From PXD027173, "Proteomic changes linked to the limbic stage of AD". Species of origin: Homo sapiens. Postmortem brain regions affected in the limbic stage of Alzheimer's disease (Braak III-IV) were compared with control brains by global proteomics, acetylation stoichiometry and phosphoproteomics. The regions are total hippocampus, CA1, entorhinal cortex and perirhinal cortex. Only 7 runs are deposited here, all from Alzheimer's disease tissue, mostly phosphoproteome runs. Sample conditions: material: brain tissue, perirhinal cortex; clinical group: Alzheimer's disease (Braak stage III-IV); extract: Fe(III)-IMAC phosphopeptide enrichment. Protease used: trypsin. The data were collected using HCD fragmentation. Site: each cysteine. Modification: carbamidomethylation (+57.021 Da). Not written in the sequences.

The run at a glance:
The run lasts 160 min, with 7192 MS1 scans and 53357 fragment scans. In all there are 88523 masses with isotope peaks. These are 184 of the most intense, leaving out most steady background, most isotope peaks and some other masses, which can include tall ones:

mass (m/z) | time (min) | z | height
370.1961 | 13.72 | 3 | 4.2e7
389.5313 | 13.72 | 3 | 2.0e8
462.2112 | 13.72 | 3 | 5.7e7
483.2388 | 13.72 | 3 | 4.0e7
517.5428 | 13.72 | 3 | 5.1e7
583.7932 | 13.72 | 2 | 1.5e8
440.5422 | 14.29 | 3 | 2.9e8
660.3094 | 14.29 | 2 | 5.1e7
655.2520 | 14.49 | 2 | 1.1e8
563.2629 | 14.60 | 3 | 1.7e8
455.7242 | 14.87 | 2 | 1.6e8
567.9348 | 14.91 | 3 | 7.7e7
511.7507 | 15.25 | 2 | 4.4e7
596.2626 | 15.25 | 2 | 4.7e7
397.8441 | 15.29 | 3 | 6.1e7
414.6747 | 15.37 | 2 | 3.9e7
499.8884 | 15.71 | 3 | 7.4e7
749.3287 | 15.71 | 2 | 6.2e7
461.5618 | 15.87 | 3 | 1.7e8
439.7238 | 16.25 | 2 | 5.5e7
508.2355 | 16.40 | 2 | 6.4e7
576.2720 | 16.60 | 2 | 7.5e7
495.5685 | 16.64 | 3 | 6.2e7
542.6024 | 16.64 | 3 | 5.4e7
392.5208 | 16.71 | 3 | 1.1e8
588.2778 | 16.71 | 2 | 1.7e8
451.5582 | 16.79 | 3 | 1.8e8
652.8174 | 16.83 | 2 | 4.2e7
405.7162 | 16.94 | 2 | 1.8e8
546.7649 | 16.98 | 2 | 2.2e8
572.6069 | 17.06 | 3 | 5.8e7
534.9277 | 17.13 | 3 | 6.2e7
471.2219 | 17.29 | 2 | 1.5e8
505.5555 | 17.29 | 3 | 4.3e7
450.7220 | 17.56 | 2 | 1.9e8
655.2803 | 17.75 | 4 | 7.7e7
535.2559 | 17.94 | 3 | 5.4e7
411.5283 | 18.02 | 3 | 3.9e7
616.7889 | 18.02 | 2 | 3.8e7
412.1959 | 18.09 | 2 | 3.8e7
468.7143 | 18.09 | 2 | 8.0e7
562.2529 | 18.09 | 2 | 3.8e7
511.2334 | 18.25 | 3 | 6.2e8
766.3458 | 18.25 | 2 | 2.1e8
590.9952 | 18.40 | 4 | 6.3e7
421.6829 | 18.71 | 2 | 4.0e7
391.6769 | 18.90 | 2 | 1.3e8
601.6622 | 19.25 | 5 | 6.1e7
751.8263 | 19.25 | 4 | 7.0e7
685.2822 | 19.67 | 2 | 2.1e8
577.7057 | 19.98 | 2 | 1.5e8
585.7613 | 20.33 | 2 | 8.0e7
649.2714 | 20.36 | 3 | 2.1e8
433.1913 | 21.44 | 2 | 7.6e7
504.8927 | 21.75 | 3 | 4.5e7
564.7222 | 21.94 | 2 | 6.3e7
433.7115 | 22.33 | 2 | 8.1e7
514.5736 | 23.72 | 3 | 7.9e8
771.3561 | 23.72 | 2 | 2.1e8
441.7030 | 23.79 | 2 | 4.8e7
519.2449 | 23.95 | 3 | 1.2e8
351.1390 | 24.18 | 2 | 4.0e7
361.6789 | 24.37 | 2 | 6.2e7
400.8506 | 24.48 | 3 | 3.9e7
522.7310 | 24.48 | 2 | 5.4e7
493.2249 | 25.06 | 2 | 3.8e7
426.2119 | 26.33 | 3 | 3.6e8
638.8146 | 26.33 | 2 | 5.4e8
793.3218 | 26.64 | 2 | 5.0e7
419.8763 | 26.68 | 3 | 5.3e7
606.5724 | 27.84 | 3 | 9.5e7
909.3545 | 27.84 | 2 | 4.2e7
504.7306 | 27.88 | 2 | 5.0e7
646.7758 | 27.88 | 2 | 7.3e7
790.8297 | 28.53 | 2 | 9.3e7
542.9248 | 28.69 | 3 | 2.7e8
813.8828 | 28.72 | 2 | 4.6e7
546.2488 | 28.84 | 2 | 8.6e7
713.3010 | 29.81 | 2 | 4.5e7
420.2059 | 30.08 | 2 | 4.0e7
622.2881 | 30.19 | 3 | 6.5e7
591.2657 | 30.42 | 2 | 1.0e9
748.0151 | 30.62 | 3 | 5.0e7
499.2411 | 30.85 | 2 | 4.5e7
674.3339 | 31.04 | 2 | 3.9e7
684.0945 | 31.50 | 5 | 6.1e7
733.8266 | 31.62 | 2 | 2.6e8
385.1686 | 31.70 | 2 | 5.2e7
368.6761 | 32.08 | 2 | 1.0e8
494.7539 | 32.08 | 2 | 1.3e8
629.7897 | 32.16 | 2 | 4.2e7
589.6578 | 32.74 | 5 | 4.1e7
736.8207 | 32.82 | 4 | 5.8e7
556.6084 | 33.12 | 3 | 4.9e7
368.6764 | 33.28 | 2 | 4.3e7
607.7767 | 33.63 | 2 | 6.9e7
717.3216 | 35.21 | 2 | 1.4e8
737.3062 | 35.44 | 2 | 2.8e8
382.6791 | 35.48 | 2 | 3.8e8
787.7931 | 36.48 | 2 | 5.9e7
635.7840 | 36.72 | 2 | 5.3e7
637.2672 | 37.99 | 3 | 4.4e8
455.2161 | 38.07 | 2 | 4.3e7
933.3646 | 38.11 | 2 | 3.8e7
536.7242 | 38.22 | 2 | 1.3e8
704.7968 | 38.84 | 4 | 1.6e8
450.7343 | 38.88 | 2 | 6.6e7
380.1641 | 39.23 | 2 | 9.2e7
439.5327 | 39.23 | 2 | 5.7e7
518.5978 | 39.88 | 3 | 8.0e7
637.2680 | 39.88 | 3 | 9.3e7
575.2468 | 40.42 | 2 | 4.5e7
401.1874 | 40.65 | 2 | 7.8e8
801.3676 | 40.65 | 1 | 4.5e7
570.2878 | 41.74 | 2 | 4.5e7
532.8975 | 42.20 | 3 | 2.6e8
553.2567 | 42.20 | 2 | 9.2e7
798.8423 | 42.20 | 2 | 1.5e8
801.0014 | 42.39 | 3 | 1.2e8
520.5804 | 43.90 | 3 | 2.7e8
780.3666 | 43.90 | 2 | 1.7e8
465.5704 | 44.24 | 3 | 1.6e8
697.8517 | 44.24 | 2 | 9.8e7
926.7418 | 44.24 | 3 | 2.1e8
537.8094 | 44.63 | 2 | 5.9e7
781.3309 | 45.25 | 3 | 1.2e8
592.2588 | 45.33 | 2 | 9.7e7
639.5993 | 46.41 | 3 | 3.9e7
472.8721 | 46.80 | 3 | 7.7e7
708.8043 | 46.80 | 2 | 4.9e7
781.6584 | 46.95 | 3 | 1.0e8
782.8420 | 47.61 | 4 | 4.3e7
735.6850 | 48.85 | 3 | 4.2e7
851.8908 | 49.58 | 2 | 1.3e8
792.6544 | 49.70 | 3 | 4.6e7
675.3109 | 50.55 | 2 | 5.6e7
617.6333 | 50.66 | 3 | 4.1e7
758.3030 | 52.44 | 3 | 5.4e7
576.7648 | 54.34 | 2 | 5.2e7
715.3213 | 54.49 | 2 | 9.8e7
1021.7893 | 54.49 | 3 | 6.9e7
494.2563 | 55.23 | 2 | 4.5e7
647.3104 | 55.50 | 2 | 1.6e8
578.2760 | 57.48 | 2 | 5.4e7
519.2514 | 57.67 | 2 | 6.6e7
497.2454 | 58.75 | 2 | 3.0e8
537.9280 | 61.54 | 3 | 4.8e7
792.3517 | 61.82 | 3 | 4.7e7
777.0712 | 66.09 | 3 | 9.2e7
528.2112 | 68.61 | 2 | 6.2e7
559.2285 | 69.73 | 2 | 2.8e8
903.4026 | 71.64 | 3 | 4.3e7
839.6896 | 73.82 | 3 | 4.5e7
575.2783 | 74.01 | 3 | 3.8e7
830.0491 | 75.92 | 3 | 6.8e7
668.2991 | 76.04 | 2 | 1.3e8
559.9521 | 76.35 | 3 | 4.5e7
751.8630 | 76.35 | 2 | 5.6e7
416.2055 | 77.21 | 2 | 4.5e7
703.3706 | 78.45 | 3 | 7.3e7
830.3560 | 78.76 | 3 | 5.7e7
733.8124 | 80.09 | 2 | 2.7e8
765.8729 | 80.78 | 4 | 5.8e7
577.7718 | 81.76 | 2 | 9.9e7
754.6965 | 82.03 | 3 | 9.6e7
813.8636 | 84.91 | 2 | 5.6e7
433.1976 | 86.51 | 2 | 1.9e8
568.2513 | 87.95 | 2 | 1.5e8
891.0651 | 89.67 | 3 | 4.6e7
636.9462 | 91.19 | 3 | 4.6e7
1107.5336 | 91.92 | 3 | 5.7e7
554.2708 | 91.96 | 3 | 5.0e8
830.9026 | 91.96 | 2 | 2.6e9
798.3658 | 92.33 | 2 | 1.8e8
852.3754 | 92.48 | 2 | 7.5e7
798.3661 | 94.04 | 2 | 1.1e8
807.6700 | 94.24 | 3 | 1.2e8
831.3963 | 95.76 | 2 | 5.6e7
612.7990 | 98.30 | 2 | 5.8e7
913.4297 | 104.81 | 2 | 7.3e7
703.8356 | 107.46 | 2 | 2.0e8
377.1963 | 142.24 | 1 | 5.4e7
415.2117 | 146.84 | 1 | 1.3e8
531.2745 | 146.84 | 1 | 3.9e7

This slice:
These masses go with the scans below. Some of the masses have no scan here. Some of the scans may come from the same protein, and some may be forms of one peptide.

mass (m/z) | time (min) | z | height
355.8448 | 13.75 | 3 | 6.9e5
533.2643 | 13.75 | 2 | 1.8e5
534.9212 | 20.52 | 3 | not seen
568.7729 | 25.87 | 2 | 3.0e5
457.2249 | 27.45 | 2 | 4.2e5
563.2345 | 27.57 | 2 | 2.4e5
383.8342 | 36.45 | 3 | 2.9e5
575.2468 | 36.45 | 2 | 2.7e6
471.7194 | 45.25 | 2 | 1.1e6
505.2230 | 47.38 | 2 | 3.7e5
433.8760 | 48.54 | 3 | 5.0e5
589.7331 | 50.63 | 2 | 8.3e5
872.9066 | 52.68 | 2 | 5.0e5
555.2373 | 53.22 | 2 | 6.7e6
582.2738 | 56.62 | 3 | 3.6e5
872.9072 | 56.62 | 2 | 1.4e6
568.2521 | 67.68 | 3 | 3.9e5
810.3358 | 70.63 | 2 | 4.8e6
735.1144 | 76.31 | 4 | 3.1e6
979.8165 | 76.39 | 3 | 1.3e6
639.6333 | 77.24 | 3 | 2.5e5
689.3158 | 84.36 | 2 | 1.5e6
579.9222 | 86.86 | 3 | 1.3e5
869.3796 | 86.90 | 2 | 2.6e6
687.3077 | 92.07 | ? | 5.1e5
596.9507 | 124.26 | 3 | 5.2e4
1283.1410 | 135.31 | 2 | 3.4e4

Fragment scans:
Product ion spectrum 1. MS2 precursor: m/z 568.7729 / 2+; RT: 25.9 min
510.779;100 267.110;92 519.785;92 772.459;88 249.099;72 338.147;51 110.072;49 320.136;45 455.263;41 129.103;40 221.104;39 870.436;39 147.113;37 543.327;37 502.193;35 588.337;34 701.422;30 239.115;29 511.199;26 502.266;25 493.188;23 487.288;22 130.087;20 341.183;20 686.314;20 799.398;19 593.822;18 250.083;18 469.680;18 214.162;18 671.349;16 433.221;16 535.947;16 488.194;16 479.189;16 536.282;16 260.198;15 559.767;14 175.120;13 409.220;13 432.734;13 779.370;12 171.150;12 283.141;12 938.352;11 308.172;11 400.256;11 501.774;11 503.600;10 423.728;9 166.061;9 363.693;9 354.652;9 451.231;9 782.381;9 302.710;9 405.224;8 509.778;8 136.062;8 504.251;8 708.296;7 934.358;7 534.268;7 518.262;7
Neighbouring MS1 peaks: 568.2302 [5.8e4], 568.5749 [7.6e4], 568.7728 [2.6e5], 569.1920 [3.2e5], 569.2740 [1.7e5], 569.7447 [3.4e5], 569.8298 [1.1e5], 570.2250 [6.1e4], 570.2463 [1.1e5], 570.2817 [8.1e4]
Fragment matches:
147.11 y1 +K
260.20 y2 +I
686.31 y6
799.40 y7 +L
870.44 y8 +A
504.25 y9^2+ +H
267.11 b2 +EH
338.15 b3 +A
451.23 b4 +L
129.10 y1-H2O
130.09 y1-NH3
400.26 y4-H2O
487.29 y5-H3PO4
588.34 y6-H3PO4
701.42 y7-H3PO4
772.46 y8-H3PO4
455.26 y9-H3PO4^2+
249.10 b2-H2O
320.14 b3-H2O
433.22 b4-H2O
534.27 b5-H2O
779.37 b8-H3PO4
239.12 a2
519.79 precursor-H3PO4^2+
559.77 precursor-H2O^2+
110.07 Imm-H
Peptide: EHALTS[Phospho]GTIK, probability 55%; or EHALTSGT[Phospho]IK, probability 40%
Source protein: Elongin-C (ELOC, Q15369)

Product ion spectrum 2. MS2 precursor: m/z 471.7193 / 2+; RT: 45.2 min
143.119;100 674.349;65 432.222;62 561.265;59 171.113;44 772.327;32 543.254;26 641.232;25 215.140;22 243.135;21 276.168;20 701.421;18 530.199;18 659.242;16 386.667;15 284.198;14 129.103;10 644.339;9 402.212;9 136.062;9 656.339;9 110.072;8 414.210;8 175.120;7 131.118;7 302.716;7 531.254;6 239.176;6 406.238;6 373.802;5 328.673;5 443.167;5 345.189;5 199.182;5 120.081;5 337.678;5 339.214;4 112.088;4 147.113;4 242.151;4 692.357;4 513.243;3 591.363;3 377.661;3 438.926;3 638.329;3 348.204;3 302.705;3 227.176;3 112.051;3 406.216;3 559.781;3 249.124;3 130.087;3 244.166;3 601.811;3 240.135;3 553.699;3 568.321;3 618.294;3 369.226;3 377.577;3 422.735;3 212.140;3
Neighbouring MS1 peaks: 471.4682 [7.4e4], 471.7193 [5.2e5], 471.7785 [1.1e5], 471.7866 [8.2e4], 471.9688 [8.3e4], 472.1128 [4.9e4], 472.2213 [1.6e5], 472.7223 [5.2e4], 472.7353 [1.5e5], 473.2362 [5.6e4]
Fragment matches:
175.12 y1 +R
276.17 y2 +T
443.17 y3 +S[Phospho]
530.20 y4 +S
659.24 y5 +E
772.33 y6 +L
386.67 y6^2+
171.11 b2 +GL
284.20 b3 +L
345.19 y3-H3PO4
432.22 y4-H3PO4
561.27 y5-H3PO4
641.23 y5-H2O
674.35 y6-H3PO4
337.68 y6-H3PO4^2+
377.66 y6-H2O^2+
143.12 a2
422.74 precursor-H3PO4^2+
199.18 internal-LL-CO
215.14 internal-LE-CO
227.18 internal-LL
243.14 internal-LE
112.09 Imm-R-NH3
Peptide: GLLESS[Phospho]TR, probability 95%
Source protein: Transmembrane protein 163 (TMEM163, Q8TC26)

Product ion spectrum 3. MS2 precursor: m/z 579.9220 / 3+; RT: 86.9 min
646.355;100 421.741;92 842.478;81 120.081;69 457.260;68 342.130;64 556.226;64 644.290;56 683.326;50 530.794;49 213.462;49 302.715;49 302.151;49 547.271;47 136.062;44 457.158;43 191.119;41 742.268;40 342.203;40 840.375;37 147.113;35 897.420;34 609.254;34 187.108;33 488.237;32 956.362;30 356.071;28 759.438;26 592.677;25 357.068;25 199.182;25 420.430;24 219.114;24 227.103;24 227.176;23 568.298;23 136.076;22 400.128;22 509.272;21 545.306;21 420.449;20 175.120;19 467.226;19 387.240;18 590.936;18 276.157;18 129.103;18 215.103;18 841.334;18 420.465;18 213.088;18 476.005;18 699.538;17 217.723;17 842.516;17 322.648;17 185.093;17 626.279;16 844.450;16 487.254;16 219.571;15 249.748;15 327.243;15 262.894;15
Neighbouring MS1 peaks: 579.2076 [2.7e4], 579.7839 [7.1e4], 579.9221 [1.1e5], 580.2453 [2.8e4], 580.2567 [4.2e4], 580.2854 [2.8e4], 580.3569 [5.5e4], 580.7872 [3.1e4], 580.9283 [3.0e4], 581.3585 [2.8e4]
Fragment matches:
147.11 y1 +K
276.16 y2 +E
488.24 y4 +PD
742.27 y6 +SS[Phospho]
841.33 y7 +V
956.36 y8 +D
227.18 b2 +LL
342.20 b3 +D
568.30 b5 +PE
683.33 b6 +D
897.42 b8 +VD
129.10 y1-H2O
644.29 y6-H3PO4
322.65 y6-H3PO4^2+
199.18 a2
342.13 internal-DPE
457.16 internal-DPED
556.23 internal-PEDVD
Peptide: LLDPEDVDVSS[Phospho]PDEK, probability 90%; or LLDPEDVDVS[Phospho]SPDEK, probability 10%
Source protein: Dystonin (DST, Q03001)

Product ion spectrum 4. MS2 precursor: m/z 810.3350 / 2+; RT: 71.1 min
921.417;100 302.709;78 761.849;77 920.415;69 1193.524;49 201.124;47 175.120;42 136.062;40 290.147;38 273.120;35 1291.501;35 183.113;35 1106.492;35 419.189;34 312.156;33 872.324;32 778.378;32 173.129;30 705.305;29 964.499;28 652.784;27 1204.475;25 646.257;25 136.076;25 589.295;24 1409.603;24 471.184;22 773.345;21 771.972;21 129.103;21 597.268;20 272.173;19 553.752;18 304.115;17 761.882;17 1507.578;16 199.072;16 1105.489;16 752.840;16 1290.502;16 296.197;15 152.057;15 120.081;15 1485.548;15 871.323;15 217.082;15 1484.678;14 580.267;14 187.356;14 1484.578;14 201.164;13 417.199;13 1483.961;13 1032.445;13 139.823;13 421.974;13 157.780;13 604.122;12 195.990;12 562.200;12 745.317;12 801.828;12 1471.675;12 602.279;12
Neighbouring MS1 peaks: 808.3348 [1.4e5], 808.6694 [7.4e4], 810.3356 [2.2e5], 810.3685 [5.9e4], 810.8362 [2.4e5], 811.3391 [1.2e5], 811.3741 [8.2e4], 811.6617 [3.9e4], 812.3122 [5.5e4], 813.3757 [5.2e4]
Fragment matches:
175.12 y1 +R
290.15 y2 +D
419.19 y3 +E
589.30 y5 +GL
871.32 y7 +S[Phospho]D
1290.50 y11
201.12 b2 +IS
417.20 b4 +ES
602.28 b6 +GQ
273.12 y2-NH3
773.35 y7-H3PO4
920.42 y8-H3PO4
1105.49 y10-H3PO4
183.11 b2-H2O
312.16 b3-H2O
173.13 a2
801.83 precursor-NH3^2+
304.12 internal-SES
120.08 Imm-F
Peptide: ISESGQFS[Phospho]DGLEDR, probability 99%
Source protein: Transmembrane protein 163 (TMEM163, Q8TC26)

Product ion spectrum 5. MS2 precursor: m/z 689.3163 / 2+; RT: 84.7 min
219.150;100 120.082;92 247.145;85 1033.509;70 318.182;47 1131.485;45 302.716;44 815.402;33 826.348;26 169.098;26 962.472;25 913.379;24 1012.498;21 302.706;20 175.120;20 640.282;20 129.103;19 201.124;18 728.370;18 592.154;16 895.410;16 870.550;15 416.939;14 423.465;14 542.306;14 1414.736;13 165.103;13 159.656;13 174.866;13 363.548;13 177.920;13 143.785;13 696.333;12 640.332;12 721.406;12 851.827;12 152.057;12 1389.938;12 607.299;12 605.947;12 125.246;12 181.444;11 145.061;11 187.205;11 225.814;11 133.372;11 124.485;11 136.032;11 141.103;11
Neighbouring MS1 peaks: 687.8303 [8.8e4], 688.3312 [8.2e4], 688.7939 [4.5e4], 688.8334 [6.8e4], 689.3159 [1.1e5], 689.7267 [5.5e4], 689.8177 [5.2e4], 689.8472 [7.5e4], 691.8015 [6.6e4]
Fragment matches:
175.12 y1 +R
640.28 y5
826.35 y7 +GE
913.38 y8 +S
1131.49 y10 +AF
247.15 b2 +FV
318.18 b3 +A
542.31 y5-H3PO4
728.37 y7-H3PO4
815.40 y8-H3PO4
962.47 y9-H3PO4
1033.51 y10-H3PO4
219.15 a2
640.33 precursor-H3PO4^2+
145.06 internal-SG
120.08 Imm-F
Peptide: FVAFSGEGQS[Phospho]LR, probability 99%
Source protein: Ubiquitin recognition factor in ER-associated degradation protein 1 (UFD1, Q92890)

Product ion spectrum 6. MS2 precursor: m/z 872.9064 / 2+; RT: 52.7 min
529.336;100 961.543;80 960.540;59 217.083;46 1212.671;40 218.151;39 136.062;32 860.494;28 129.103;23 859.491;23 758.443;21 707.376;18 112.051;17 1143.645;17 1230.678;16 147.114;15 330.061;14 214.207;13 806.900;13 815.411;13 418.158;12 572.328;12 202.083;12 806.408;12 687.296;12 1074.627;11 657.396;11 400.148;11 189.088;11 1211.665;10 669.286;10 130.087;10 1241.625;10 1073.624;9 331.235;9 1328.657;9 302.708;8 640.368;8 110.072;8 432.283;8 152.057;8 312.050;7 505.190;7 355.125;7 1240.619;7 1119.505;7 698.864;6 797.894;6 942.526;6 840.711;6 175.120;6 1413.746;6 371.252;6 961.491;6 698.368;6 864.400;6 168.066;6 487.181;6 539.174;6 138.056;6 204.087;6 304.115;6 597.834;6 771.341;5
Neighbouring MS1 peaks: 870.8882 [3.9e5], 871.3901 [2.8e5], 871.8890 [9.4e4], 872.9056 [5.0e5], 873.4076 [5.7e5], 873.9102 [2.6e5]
Fragment matches:
147.11 y1 +K
218.15 y2 +A
331.24 y3 +I
432.28 y4 +T
529.34 y5 +P
657.40 y6 +Q
758.44 y7 +T
859.49 y8 +T
960.54 y9 +T
1073.62 y10 +I
1240.62 y11 +S[Phospho]
217.08 b2 +SE
304.12 b3 +S
418.16 b4 +N
505.19 b5 +S
129.10 y1-H2O
130.09 y1-NH3
640.37 y6-NH3
942.53 y9-H2O
400.15 b4-H2O
487.18 b5-H2O
687.30 b7-H3PO4
189.09 a2
864.40 precursor-NH3^2+
202.08 internal-SN
1074.63 y10 iso1
1241.63 y11 iso1
Peptide: SESNSS[Phospho]ITTTQPTIAK, probability 95%
Source protein: Dystonin (DST, Q03001)

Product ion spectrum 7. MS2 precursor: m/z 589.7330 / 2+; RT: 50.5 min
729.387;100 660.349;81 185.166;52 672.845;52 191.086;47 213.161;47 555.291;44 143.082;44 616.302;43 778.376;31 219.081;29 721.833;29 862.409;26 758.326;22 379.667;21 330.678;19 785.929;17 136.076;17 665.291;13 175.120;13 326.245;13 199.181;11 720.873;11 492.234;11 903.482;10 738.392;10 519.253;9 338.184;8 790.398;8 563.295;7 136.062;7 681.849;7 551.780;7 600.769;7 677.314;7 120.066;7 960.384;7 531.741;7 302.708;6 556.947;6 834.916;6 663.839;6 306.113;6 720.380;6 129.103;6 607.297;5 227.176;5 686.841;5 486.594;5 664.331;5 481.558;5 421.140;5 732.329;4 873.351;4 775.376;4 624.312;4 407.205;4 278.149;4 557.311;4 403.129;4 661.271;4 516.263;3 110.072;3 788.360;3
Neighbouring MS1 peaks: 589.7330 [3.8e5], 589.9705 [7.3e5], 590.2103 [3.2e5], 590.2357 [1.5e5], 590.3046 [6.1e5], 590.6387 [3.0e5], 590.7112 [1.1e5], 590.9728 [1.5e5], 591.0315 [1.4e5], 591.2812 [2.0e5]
Fragment matches:
175.12 y1 +R
338.18 y2 +Y
661.27 y5 +GVS[Phospho]
758.33 y6 +P
379.67 y6^2+
873.35 y7 +D
960.38 y8 +S
219.08 b2 +SM
306.11 b3 +S
421.14 b4 +D
407.21 y3-H3PO4
563.30 y5-H3PO4
660.35 y6-H3PO4
330.68 y6-H3PO4^2+
775.38 y7-H3PO4
862.41 y8-H3PO4
403.13 b4-H2O
191.09 a2
136.08 Imm-Y
Peptide: SMSDPGVS[Phospho]YR, probability 99%
Source protein: Pyruvate dehydrogenase E1 component subunit alpha, somatic form, mitochondrial (PDHA1, P08559) (or a close relative)

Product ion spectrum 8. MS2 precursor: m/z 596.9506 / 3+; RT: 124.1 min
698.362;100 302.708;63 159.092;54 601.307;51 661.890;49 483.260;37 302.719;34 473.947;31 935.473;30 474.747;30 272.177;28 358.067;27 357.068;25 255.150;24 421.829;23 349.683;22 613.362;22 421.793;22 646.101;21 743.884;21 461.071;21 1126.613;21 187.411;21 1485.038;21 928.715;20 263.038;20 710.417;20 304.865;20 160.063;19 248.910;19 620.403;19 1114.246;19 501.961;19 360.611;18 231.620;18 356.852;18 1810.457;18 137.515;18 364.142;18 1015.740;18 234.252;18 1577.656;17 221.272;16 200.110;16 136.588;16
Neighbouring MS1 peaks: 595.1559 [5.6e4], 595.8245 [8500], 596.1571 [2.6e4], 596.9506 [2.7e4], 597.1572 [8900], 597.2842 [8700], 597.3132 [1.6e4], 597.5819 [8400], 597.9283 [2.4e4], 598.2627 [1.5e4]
Fragment matches: none
Peptide: unknown

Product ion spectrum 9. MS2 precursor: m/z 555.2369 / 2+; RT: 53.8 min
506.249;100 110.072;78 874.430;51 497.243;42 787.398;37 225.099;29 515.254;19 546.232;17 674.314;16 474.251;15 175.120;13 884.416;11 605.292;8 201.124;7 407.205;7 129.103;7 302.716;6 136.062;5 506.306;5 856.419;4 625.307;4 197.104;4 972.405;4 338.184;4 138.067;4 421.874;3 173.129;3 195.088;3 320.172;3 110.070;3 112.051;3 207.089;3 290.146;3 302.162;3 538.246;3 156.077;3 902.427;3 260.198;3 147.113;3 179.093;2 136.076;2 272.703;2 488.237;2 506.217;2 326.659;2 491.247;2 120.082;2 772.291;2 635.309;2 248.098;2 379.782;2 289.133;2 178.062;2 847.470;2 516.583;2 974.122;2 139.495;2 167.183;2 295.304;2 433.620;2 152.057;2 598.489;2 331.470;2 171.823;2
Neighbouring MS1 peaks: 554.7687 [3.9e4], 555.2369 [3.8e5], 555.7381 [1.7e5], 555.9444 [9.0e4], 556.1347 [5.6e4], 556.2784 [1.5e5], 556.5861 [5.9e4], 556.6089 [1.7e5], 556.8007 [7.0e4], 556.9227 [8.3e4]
Fragment matches:
175.12 y1 +R
474.25 y4 +PAM
605.29 y5 +M
772.29 y6 +S[Phospho]
972.41 y8 +SI
225.10 b2 +HS
338.18 b3 +I
289.13 y2-NH3
674.31 y6-H3PO4
787.40 y7-H3PO4
874.43 y8-H3PO4
207.09 b2-H2O
320.17 b3-H2O
407.21 b4-H3PO4
538.25 b5-H3PO4
197.10 a2
506.25 precursor-H3PO4^2+
546.23 precursor-H2O^2+
173.13 internal-SI-CO
201.12 internal-SI
110.07 Imm-H
Peptide: HSIS[Phospho]MPAMR, probability 99%
Source protein: Isoform 3 of Tumor protein D54 (TPD52L2, O43399-3) (or a close relative)

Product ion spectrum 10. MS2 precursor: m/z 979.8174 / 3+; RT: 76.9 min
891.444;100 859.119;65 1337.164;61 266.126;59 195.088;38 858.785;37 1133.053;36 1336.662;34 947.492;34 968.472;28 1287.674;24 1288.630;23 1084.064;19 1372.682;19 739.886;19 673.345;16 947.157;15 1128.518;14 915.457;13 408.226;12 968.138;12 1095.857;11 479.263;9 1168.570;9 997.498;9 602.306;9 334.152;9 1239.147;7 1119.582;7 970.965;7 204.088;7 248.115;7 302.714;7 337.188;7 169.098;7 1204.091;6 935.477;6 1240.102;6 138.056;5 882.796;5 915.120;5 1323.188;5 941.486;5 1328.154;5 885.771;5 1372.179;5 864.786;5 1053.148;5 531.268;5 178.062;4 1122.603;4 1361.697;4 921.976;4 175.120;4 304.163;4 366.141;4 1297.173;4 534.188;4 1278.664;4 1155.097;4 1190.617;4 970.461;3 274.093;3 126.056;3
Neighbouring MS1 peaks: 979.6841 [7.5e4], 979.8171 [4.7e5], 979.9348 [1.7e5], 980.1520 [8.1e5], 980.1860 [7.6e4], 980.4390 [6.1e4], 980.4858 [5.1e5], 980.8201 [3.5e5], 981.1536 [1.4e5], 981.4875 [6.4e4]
Fragment matches:
175.12 y1 +R
304.16 y2 +E
997.50 y8
739.89 y12^2+
1133.05 y20^2+
1168.57 y21^2+ +A
1204.09 y22^2+ +A
1336.66 y25^2+ +PPA
891.44 y25^3+
1372.18 y26^2+ +A
915.12 y26^3+
195.09 b2 +GH
266.13 b3 +A
531.27 b6 +PPA
602.31 b7 +A
673.35 b8 +A
1084.06 y20-H3PO4^2+
1119.58 y21-H3PO4^2+
1155.10 y22-H3PO4^2+
1190.62 y23-H3PO4^2+
1239.15 y24-H3PO4^2+
1287.67 y25-H3PO4^2+
1328.15 y25-NH3^2+
1323.19 y26-H3PO4^2+
248.12 b3-H2O
1361.70 b16-H3PO4
947.16 precursor-H3PO4^3+
337.19 internal-APPA
408.23 internal-PPAAA
915.46 y26^3+ iso1
947.49 precursor-H3PO4^3+ iso1
1337.16 y25^2+ iso1
Peptide: GHAPPAAAPGPAPLSS[Phospho]PVREPPQLEEER, probability 70%; or GHAPPAAAPGPAPLS[Phospho]SPVREPPQLEEER, probability 20%
Source protein: Transmembrane protein 163 (TMEM163, Q8TC26)

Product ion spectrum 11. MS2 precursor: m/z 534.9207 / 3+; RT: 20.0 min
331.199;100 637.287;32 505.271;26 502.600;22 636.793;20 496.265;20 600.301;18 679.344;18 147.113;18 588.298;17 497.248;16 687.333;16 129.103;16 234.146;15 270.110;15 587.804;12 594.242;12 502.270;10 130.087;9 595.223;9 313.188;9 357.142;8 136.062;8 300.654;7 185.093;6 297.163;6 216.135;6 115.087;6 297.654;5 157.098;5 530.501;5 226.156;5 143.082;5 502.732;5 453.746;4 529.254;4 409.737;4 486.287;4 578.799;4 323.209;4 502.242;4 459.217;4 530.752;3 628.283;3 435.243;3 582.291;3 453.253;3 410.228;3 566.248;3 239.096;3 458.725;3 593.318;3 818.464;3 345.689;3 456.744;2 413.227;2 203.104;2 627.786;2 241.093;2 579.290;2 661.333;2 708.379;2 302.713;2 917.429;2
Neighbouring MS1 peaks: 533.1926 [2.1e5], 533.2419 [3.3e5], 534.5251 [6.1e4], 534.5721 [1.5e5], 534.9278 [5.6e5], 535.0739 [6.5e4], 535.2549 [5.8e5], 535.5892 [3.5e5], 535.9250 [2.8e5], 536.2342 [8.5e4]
Fragment matches:
147.11 y1 +K
566.25 y10^2+
600.30 b6
129.10 y1-H2O
130.09 y1-NH3
582.29 b6-H2O
Peptide: VAAETQS[Phospho]PSLFGSTK, probability 25%; or VAAETQSPS[Phospho]LFGSTK, probability 20%; or VAAETQSPSLFGS[Phospho]TK, probability 15%
Source protein: Nuclear pore complex protein Nup50 (NUP50, Q9UKX7), if the peptide is right

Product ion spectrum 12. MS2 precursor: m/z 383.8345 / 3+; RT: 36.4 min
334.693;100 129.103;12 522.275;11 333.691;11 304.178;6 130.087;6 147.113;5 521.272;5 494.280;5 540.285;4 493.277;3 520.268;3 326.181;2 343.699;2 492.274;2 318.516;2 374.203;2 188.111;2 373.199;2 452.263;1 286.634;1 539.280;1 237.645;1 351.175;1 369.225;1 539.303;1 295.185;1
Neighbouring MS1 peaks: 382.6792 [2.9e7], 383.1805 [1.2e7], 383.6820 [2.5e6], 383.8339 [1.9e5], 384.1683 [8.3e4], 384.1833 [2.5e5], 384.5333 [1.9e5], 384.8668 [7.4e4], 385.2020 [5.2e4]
Fragment matches:
369.23 y3 +PPR
452.26 y4-H3PO4
351.18 precursor-H3PO4^3+
Peptide: HVS[Phospho]PVT[Phospho]PPR, probability 90%
Source protein: Disintegrin and metalloproteinase domain-containing protein 9 (ADAM9, Q13443)

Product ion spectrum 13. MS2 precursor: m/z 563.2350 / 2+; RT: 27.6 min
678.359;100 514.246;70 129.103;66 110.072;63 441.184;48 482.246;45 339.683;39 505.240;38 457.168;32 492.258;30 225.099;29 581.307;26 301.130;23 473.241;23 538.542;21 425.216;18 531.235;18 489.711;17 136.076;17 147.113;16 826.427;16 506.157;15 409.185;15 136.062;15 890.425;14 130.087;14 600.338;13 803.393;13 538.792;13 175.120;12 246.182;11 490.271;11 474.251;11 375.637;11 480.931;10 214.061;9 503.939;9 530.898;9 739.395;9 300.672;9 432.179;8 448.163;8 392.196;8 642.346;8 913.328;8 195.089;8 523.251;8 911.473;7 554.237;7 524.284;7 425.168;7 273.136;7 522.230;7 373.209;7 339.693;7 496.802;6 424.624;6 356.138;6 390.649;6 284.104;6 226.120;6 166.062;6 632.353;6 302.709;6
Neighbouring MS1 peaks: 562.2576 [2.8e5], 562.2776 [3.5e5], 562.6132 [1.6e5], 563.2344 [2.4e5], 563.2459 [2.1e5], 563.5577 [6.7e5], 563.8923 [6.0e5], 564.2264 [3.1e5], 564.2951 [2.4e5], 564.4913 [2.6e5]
Relative to scan 9, this peptide measures about 16.00 Da heavier. The peaks in common include scan 9's b2, y1 and y4.
Fragment matches:
175.12 y1 +R
474.25 y4 +PAM
225.10 b2 +HS
803.39 y7-H3PO4
890.43 y8-H3PO4
514.25 precursor-H3PO4^2+
531.24 precursor-CH4SO^2+
554.24 precursor-H2O^2+
110.07 Imm-H
Peptide: HSIS[Phospho]M[Oxidation]PAMR, probability 95%
Source protein: Isoform 3 of Tumor protein D54 (TPD52L2, O43399-3) (or a close relative)

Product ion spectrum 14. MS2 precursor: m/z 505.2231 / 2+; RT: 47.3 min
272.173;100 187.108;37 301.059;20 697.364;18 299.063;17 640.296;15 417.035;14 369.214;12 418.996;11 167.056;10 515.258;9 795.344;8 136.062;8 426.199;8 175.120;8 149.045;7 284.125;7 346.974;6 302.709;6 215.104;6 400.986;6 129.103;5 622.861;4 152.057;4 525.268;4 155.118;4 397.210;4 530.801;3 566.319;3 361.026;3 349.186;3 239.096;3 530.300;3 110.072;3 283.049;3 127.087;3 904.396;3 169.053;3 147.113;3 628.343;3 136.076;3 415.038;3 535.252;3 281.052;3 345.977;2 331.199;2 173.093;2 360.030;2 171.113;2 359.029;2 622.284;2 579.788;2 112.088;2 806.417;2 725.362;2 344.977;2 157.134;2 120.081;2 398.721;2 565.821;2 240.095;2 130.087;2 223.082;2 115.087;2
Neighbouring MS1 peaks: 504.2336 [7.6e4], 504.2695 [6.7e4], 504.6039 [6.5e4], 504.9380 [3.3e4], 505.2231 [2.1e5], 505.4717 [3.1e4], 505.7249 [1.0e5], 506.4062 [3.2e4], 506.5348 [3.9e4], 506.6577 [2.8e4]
Fragment matches:
175.12 y1 +R
272.17 y2 +P
515.26 y4 +QD
628.34 y5 +L
795.34 y6 +S[Phospho]
215.10 b2 +DV
697.36 y6-H3PO4
349.19 y6-H3PO4^2+
398.72 y7-H3PO4^2+
284.13 b3-H3PO4
397.21 b4-H3PO4
525.27 b5-H3PO4
640.30 b6-H3PO4
187.11 a2
112.09 Imm-R-NH3
Peptide: DVS[Phospho]LQDPR, probability 99%
Source protein: Mitogen-activated protein kinase kinase kinase kinase 2 (MAP4K2, Q12851)

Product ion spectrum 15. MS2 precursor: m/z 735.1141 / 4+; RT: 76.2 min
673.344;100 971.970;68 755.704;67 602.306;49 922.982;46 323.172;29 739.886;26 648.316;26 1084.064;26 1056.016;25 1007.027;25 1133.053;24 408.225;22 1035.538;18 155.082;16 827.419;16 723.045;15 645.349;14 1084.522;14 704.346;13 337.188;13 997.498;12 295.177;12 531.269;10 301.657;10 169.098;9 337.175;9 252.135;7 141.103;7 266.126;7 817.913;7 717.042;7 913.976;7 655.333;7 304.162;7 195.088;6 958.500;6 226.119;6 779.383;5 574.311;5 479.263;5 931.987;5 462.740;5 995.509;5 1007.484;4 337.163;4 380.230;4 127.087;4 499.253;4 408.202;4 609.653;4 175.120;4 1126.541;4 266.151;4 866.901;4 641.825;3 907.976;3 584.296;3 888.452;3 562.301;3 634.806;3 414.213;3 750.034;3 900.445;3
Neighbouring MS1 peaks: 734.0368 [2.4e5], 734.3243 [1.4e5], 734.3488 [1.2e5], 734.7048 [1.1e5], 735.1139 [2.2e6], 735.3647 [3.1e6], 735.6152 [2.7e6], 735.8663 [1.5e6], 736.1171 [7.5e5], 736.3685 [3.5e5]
Fragment matches:
175.12 y1 +R
304.16 y2 +E
900.45 y7
997.50 y8 +P
499.25 y8^2+
1126.54 y9 +E
641.83 y10^2+ +R
739.89 y12^2+ +PV
866.90 y14^2+ +SS[Phospho]
971.97 y16^2+ +PL
648.32 y16^3+
1007.48 y17^2+ +A
1056.02 y18^2+ +P
704.35 y18^3+
1084.52 y19^2+ +G
1133.05 y20^2+ +P
755.70 y20^3+
779.38 y21^3+ +A
195.09 b2 +GH
266.13 b3 +A
531.27 b6 +PPA
602.31 b7 +A
301.66 b7^2+
673.34 b8 +A
337.18 b8^2+
827.42 b10 +PG
414.21 b10^2+
462.74 b11^2+ +P
995.51 b12 +A
817.91 y14-H3PO4^2+
922.98 y16-H3PO4^2+
958.50 y17-H3PO4^2+
1007.03 y18-H3PO4^2+
1035.54 y19-H3PO4^2+
1084.06 y20-H3PO4^2+
584.30 b7-H2O
655.33 b8-H2O
574.31 a7
645.35 a8
127.09 internal-PG-CO
141.10 internal-AP-CO
155.08 internal-PG
169.10 internal-AP
226.12 internal-PQ
252.14 internal-PGP
266.15 internal-APP
323.17 internal-PPQ
337.19 internal-APPA
408.23 internal-PPAAA
Peptide: GHAPPAAAPGPAPLSS[Phospho]PVREPPQLEEER, probability 80%; or GHAPPAAAPGPAPLS[Phospho]SPVREPPQLEEER, probability 20%
Source protein: Transmembrane protein 163 (TMEM163, Q8TC26)

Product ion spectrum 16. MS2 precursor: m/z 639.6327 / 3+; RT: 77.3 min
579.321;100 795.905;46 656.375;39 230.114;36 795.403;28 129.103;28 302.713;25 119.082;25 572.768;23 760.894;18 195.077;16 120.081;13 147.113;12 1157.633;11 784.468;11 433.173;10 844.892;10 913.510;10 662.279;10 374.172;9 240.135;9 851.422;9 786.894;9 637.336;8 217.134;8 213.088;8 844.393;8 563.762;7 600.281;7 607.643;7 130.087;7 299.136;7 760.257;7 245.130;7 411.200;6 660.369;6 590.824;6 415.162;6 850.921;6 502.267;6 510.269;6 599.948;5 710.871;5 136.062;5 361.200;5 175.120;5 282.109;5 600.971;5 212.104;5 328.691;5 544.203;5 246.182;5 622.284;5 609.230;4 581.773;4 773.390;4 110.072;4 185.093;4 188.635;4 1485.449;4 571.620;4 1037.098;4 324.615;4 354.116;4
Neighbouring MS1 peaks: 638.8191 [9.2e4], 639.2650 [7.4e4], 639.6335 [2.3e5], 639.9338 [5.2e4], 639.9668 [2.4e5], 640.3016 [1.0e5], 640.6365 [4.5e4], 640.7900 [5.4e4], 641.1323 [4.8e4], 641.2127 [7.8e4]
Fragment matches:
147.11 y1 +K
246.18 y2 +V
656.38 y6
328.69 y6^2+
784.47 y7 +K
913.51 y8 +E
1157.63 y10 +PF
579.32 y10^2+
760.89 y13^2+ +TFD
844.39 y14^2+ +S[Phospho]
230.11 b2 +TQ
760.26 b6
129.10 y1-H2O
130.09 y1-NH3
795.40 y14-H3PO4^2+
212.10 b2-H2O
213.09 b2-NH3
299.14 b3-H3PO4
662.28 b6-H3PO4
217.13 internal-PF-CO
245.13 internal-PF
374.17 internal-PFE
411.20 internal-PANQ
502.27 internal-PFEK
510.27 internal-PANQV
120.08 Imm-F
795.91 y14-H3PO4^2+ iso1
844.89 y14^2+ iso1
Peptide: TQS[Phospho]TFDPFEKPANQVK, probability 95%
Source protein: Cyclin-dependent kinase 14 (CDK14, O94921)

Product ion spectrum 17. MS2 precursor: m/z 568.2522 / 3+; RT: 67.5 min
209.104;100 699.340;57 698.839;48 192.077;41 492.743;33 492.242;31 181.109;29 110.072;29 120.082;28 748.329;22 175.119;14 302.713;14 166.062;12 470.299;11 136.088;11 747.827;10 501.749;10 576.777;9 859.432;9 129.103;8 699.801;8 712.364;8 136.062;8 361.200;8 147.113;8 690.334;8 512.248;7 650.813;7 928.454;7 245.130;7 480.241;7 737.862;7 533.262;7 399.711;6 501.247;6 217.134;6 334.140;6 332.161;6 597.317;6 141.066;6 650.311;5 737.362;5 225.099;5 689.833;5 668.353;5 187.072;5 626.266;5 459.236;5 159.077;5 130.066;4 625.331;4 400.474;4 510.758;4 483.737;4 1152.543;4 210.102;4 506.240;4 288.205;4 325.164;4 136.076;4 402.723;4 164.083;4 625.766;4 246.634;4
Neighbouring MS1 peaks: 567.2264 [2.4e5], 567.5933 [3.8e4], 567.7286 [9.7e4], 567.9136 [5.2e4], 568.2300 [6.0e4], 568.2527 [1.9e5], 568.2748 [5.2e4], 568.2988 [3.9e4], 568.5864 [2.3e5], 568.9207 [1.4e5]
Fragment matches:
175.12 y1 +R
288.21 y2 +I
625.33 y5 +SYS
712.36 y6 +S
859.43 y7 +F
625.77 y10^2+ +SHS[Phospho]
747.83 y12^2+ +PF
209.10 b2 +AH
928.45 y8-H3PO4
533.26 y9-H3PO4^2+
1152.54 y10-H3PO4
576.78 y10-H3PO4^2+
650.31 y11-H3PO4^2+
698.84 y12-H3PO4^2+
181.11 a2
217.13 internal-PF-CO
225.10 internal-SH
245.13 internal-PF
332.16 internal-PFS
110.07 Imm-H
120.08 Imm-F
136.08 Imm-Y
626.27 y10^2+ iso1
650.81 y11-H3PO4^2+ iso1
699.34 y12-H3PO4^2+ iso1
Peptide: AHPFSHS[Phospho]FSSYSIR, probability 95%
Source protein: Isoform 3 of Tumor protein D54 (TPD52L2, O43399-3)

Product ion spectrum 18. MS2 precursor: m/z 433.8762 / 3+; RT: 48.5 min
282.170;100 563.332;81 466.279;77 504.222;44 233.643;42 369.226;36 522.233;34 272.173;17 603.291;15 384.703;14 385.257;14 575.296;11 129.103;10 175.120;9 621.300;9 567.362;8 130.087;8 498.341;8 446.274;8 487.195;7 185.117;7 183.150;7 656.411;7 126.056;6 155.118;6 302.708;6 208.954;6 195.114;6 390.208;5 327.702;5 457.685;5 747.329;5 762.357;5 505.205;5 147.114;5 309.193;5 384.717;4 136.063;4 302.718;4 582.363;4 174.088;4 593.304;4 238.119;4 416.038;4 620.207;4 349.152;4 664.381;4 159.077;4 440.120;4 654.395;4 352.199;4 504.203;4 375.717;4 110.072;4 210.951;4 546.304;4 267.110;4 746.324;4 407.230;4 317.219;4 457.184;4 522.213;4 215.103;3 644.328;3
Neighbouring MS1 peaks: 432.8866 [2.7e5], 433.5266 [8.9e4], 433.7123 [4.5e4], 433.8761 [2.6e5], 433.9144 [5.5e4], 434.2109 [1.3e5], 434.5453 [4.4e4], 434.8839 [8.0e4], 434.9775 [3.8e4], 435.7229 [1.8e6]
Fragment matches:
175.12 y1 +R
272.17 y2 +P
369.23 y3 +P
185.12 y3^2+
466.28 y4 +P
233.64 y4^2+
563.33 y5 +P
282.17 y5^2+
440.12 b4
352.20 y3-NH3
546.30 y5-NH3
620.21 b6-H2O
195.11 internal-PP
Peptide: SS[Phospho]QGPTVPPPPR, probability 55%; or S[Phospho]SQGPTVPPPPR, probability 40%
Source protein: Transmembrane protein 163 (TMEM163, Q8TC26)

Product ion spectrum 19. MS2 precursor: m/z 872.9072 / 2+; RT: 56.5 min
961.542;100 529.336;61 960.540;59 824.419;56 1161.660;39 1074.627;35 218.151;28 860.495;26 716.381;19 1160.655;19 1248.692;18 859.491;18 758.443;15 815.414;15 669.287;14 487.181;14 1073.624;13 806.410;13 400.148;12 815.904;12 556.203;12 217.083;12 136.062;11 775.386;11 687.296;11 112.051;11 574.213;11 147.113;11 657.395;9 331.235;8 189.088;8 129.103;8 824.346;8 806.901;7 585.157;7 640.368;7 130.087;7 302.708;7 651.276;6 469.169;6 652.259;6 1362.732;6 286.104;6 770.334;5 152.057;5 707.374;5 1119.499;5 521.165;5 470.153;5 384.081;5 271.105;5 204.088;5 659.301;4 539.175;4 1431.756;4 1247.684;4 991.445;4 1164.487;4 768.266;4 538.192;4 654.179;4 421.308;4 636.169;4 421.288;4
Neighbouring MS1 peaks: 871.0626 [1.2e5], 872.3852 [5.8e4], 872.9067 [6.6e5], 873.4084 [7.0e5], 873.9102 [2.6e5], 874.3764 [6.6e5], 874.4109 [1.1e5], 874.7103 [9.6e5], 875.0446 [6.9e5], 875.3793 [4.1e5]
Same precursor as scan 6, but 4 min later. A modification may sit on another residue here, which would move the fragments between the two sites. Shared peaks include that scan's y2, y3, y5, y6, y7, y8, y9 and y10.
Fragment matches:
147.11 y1 +K
218.15 y2 +A
331.24 y3 +I
529.34 y5 +PT
657.40 y6 +Q
758.44 y7 +T
859.49 y8 +T
960.54 y9 +T
1073.62 y10 +I
1160.66 y11 +S
1247.68 y12 +S
217.08 b2 +SE
384.08 b3 +S[Phospho]
585.16 b5 +NS
129.10 y1-H2O
130.09 y1-NH3
640.37 y6-NH3
286.10 b3-H3PO4
400.15 b4-H3PO4
487.18 b5-H3PO4
574.21 b6-H3PO4
654.18 b6-H2O
687.30 b7-H3PO4
189.09 a2
Peptide: SES[Phospho]NSSITTTQPTIAK, probability 90%; or S[Phospho]ESNSSITTTQPTIAK, probability 5%
Source protein: Dystonin (DST, Q03001)

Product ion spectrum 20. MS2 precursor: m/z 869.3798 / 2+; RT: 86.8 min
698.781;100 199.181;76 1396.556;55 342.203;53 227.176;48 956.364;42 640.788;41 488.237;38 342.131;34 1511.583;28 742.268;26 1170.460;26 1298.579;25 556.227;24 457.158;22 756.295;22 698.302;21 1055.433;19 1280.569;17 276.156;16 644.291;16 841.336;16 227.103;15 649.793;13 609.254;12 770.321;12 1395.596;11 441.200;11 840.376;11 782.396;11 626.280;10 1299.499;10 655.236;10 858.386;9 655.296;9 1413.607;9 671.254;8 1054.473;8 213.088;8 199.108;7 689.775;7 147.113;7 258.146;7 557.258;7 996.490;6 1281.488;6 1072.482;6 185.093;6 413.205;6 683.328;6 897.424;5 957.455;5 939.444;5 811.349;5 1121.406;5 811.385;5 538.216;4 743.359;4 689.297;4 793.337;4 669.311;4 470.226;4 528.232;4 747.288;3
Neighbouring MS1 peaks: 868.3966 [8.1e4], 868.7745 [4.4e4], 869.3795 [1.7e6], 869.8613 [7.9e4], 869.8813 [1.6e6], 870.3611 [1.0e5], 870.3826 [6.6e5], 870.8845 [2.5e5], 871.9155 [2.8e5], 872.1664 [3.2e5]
Same neutral mass as scan 3, in a different charge state and at about the same time. Shared peaks include scan 3's b6, b8, y1, y2, y4, y6, y7 and y8.
Fragment matches:
147.11 y1 +K
276.16 y2 +E
488.24 y4 +PD
655.24 y5 +S[Phospho]
742.27 y6 +S
841.34 y7 +V
956.36 y8 +D
1055.43 y9 +V
1170.46 y10 +D
1299.50 y11 +E
1396.56 y12 +P
698.78 y12^2+
1511.58 y13 +D
756.30 y13^2+
227.18 b2 +LL
342.20 b3 +D
683.33 b6 +PED
782.40 b7 +V
897.42 b8 +D
996.49 b9 +V
258.15 y2-H2O
470.23 y4-H2O
557.26 y5-H3PO4
644.29 y6-H3PO4
743.36 y7-H3PO4
858.39 y8-H3PO4
957.46 y9-H3PO4
1072.48 y10-H3PO4
1281.49 y11-H2O
1298.58 y12-H3PO4
649.79 y12-H3PO4^2+
689.78 y12-H2O^2+
1413.61 y13-H3PO4
747.29 y13-H2O^2+
199.18 a2
185.09 internal-DP-CO
199.11 internal-PE-CO
213.09 internal-DP
227.10 internal-PE
342.13 internal-DPE
441.20 internal-PEDV
457.16 internal-DPED
556.23 internal-PEDVD
655.30 internal-PEDVDV
Peptide: LLDPEDVDVSS[Phospho]PDEK, probability 99%
Source protein: Dystonin (DST, Q03001)

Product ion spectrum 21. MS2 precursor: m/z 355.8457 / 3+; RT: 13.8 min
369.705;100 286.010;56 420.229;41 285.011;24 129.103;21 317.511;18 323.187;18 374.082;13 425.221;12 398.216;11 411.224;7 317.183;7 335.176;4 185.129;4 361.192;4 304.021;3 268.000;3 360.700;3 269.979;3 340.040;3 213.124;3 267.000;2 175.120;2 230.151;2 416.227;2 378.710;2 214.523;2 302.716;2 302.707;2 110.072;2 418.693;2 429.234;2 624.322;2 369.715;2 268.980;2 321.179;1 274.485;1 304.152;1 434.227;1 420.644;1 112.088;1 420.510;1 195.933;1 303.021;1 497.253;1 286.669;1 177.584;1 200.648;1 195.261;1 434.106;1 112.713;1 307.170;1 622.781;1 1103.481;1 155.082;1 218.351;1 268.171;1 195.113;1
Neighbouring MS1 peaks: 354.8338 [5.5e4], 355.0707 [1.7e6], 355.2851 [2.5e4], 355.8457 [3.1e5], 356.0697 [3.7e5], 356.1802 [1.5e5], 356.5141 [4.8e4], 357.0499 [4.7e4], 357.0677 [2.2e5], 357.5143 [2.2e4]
Fragment matches:
175.12 y1 +R
416.23 y4 +PGS
286.67 y5^2+ +R
418.69 y7^2+ +PS[Phospho]
230.15 b2 +KT
398.22 y4-H2O
321.18 y6-H3PO4^2+
369.71 y7-H3PO4^2+
420.23 y8-H3PO4^2+
213.12 b2-NH3
323.19 precursor-H3PO4^3+
155.08 internal-PG
112.09 Imm-R-NH3
Peptide: KTPS[Phospho]RPGSR, probability 95%
Source protein: Dystonin (DST, Q03001)

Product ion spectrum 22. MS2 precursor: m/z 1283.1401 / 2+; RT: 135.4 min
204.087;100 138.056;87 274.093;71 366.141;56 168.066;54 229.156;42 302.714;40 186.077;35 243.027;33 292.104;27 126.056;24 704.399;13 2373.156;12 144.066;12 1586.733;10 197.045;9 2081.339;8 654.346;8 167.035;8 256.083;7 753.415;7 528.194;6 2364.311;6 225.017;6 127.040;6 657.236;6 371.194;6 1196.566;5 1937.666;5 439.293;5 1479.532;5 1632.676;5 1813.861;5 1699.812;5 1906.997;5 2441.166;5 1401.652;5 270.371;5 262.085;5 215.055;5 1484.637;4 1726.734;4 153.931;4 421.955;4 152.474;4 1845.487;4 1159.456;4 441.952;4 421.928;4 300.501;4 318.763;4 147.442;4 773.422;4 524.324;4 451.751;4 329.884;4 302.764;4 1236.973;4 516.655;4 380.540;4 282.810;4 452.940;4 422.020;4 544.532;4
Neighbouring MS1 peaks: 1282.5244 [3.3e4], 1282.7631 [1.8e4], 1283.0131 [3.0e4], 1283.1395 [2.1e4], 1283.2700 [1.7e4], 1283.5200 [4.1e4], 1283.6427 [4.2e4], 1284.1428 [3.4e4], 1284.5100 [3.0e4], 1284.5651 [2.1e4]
Fragment matches:
704.40 y6
1196.57 y10
371.19 b4
654.35 b7 +PSV
753.42 b8 +V
229.16 y2-NH3
773.42 y7-H3PO4
Peptide: LAADPSVVNLGQGFPDIS[Phospho]PPTYVK, probability 90%
Source protein: Kynurenine--oxoglutarate transaminase 3 (KYAT3, Q6YP21)

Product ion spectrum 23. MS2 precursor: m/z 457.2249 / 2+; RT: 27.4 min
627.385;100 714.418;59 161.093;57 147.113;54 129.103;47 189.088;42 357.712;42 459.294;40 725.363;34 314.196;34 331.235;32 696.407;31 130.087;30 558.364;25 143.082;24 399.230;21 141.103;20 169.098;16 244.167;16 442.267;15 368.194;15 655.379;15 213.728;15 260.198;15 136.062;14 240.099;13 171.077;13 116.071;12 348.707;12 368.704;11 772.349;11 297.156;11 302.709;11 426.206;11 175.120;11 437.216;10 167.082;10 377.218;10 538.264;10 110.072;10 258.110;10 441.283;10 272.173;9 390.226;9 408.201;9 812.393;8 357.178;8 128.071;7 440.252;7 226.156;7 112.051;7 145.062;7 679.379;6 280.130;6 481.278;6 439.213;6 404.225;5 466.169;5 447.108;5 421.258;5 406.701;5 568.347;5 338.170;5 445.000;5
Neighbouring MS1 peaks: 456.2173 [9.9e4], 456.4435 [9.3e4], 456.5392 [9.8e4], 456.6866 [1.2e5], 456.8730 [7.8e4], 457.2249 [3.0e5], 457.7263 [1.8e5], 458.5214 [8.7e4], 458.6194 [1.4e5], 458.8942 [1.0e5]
Fragment matches:
147.11 y1 +K
260.20 y2 +L
331.24 y3 +A
459.29 y4 +Q
558.36 y5 +V
725.36 y6 +S[Phospho]
812.39 y7 +S
406.70 y7^2+
189.09 b2 +TS
129.10 y1-H2O
130.09 y1-NH3
441.28 y4-H2O
442.27 y4-NH3
627.39 y6-H3PO4
314.20 y6-H3PO4^2+
714.42 y7-H3PO4
357.71 y7-H3PO4^2+
171.08 b2-H2O
258.11 b3-H3PO4
357.18 b4-H3PO4
161.09 a2
466.17 internal-S[Phospho]VQA
Peptide: TSS[Phospho]VQALK, probability 99%
Source protein: Dystonin (DST, Q03001)

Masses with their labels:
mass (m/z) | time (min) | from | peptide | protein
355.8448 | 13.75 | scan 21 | KTPS[Phospho]RPGSR | DST
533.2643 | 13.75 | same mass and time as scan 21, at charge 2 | KTPS[Phospho]RPGSR | DST
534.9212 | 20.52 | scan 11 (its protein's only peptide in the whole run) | VAAETQS[Phospho]PSLFGSTK (only a guess) | NUP50, if the peptide is right (rests on one peptide)
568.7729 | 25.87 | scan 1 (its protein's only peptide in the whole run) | EHALTS[Phospho]GTIK (site uncertain) | ELOC (rests on one peptide)
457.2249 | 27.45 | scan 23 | TSS[Phospho]VQALK | DST
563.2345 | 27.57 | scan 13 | HSIS[Phospho]M[Oxidation]PAMR | TPD52L2 (or a close relative)
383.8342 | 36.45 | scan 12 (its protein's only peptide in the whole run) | HVS[Phospho]PVT[Phospho]PPR | ADAM9 (rests on one peptide)
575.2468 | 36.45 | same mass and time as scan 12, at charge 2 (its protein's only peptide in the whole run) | HVS[Phospho]PVT[Phospho]PPR | ADAM9 (rests on one peptide)
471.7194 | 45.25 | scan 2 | GLLESS[Phospho]TR | TMEM163
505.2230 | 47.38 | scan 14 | DVS[Phospho]LQDPR | MAP4K2
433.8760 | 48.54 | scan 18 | SS[Phospho]QGPTVPPPPR (site uncertain) | TMEM163
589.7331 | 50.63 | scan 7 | SMSDPGVS[Phospho]YR | PDHA1 (or a close relative)
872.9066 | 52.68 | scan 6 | SESNSS[Phospho]ITTTQPTIAK | DST
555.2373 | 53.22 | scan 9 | HSIS[Phospho]MPAMR | TPD52L2 (or a close relative)
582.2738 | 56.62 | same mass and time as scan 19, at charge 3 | SES[Phospho]NSSITTTQPTIAK (site uncertain) | DST
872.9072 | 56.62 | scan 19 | SES[Phospho]NSSITTTQPTIAK (site uncertain) | DST
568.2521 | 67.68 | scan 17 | AHPFSHS[Phospho]FSSYSIR | TPD52L2
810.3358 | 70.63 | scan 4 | ISESGQFS[Phospho]DGLEDR | TMEM163
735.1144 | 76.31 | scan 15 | GHAPPAAAPGPAPLSS[Phospho]PVREPPQLEEER (site uncertain) | TMEM163
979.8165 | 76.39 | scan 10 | GHAPPAAAPGPAPLSS[Phospho]PVREPPQLEEER (site uncertain) | TMEM163
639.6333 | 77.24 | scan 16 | TQS[Phospho]TFDPFEKPANQVK | CDK14
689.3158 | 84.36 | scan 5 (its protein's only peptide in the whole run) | FVAFSGEGQS[Phospho]LR | UFD1 (rests on one peptide)
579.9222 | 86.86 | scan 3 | LLDPEDVDVSS[Phospho]PDEK (site uncertain) | DST
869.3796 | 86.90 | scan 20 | LLDPEDVDVSS[Phospho]PDEK | DST
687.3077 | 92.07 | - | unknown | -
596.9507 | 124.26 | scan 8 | unknown | -
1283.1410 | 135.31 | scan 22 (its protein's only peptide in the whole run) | LAADPSVVNLGQGFPDIS[Phospho]PPTYVK | KYAT3 (rests on one peptide)

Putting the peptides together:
- Scans 2, 4, 10, 15 and 18: 4 peptides of Transmembrane protein 163 (TMEM163, Q8TC26). These scans cover residues 11-50 and 54-75 of its 289 residues.
- Scans 3, 6, 19, 20, 21 and 23: 4 peptides of Dystonin (DST, Q03001). These scans cover residues 227-241, 6868-6875, 7362-7377 and 7487-7495 of its 7570 residues.
- Scans 9, 13 and 17: 2 peptides of Isoform 3 of Tumor protein D54 (TPD52L2, O43399-3). These scans cover residues 140-162 of its 209 residues. 1 of the peptides could also come from a close relative.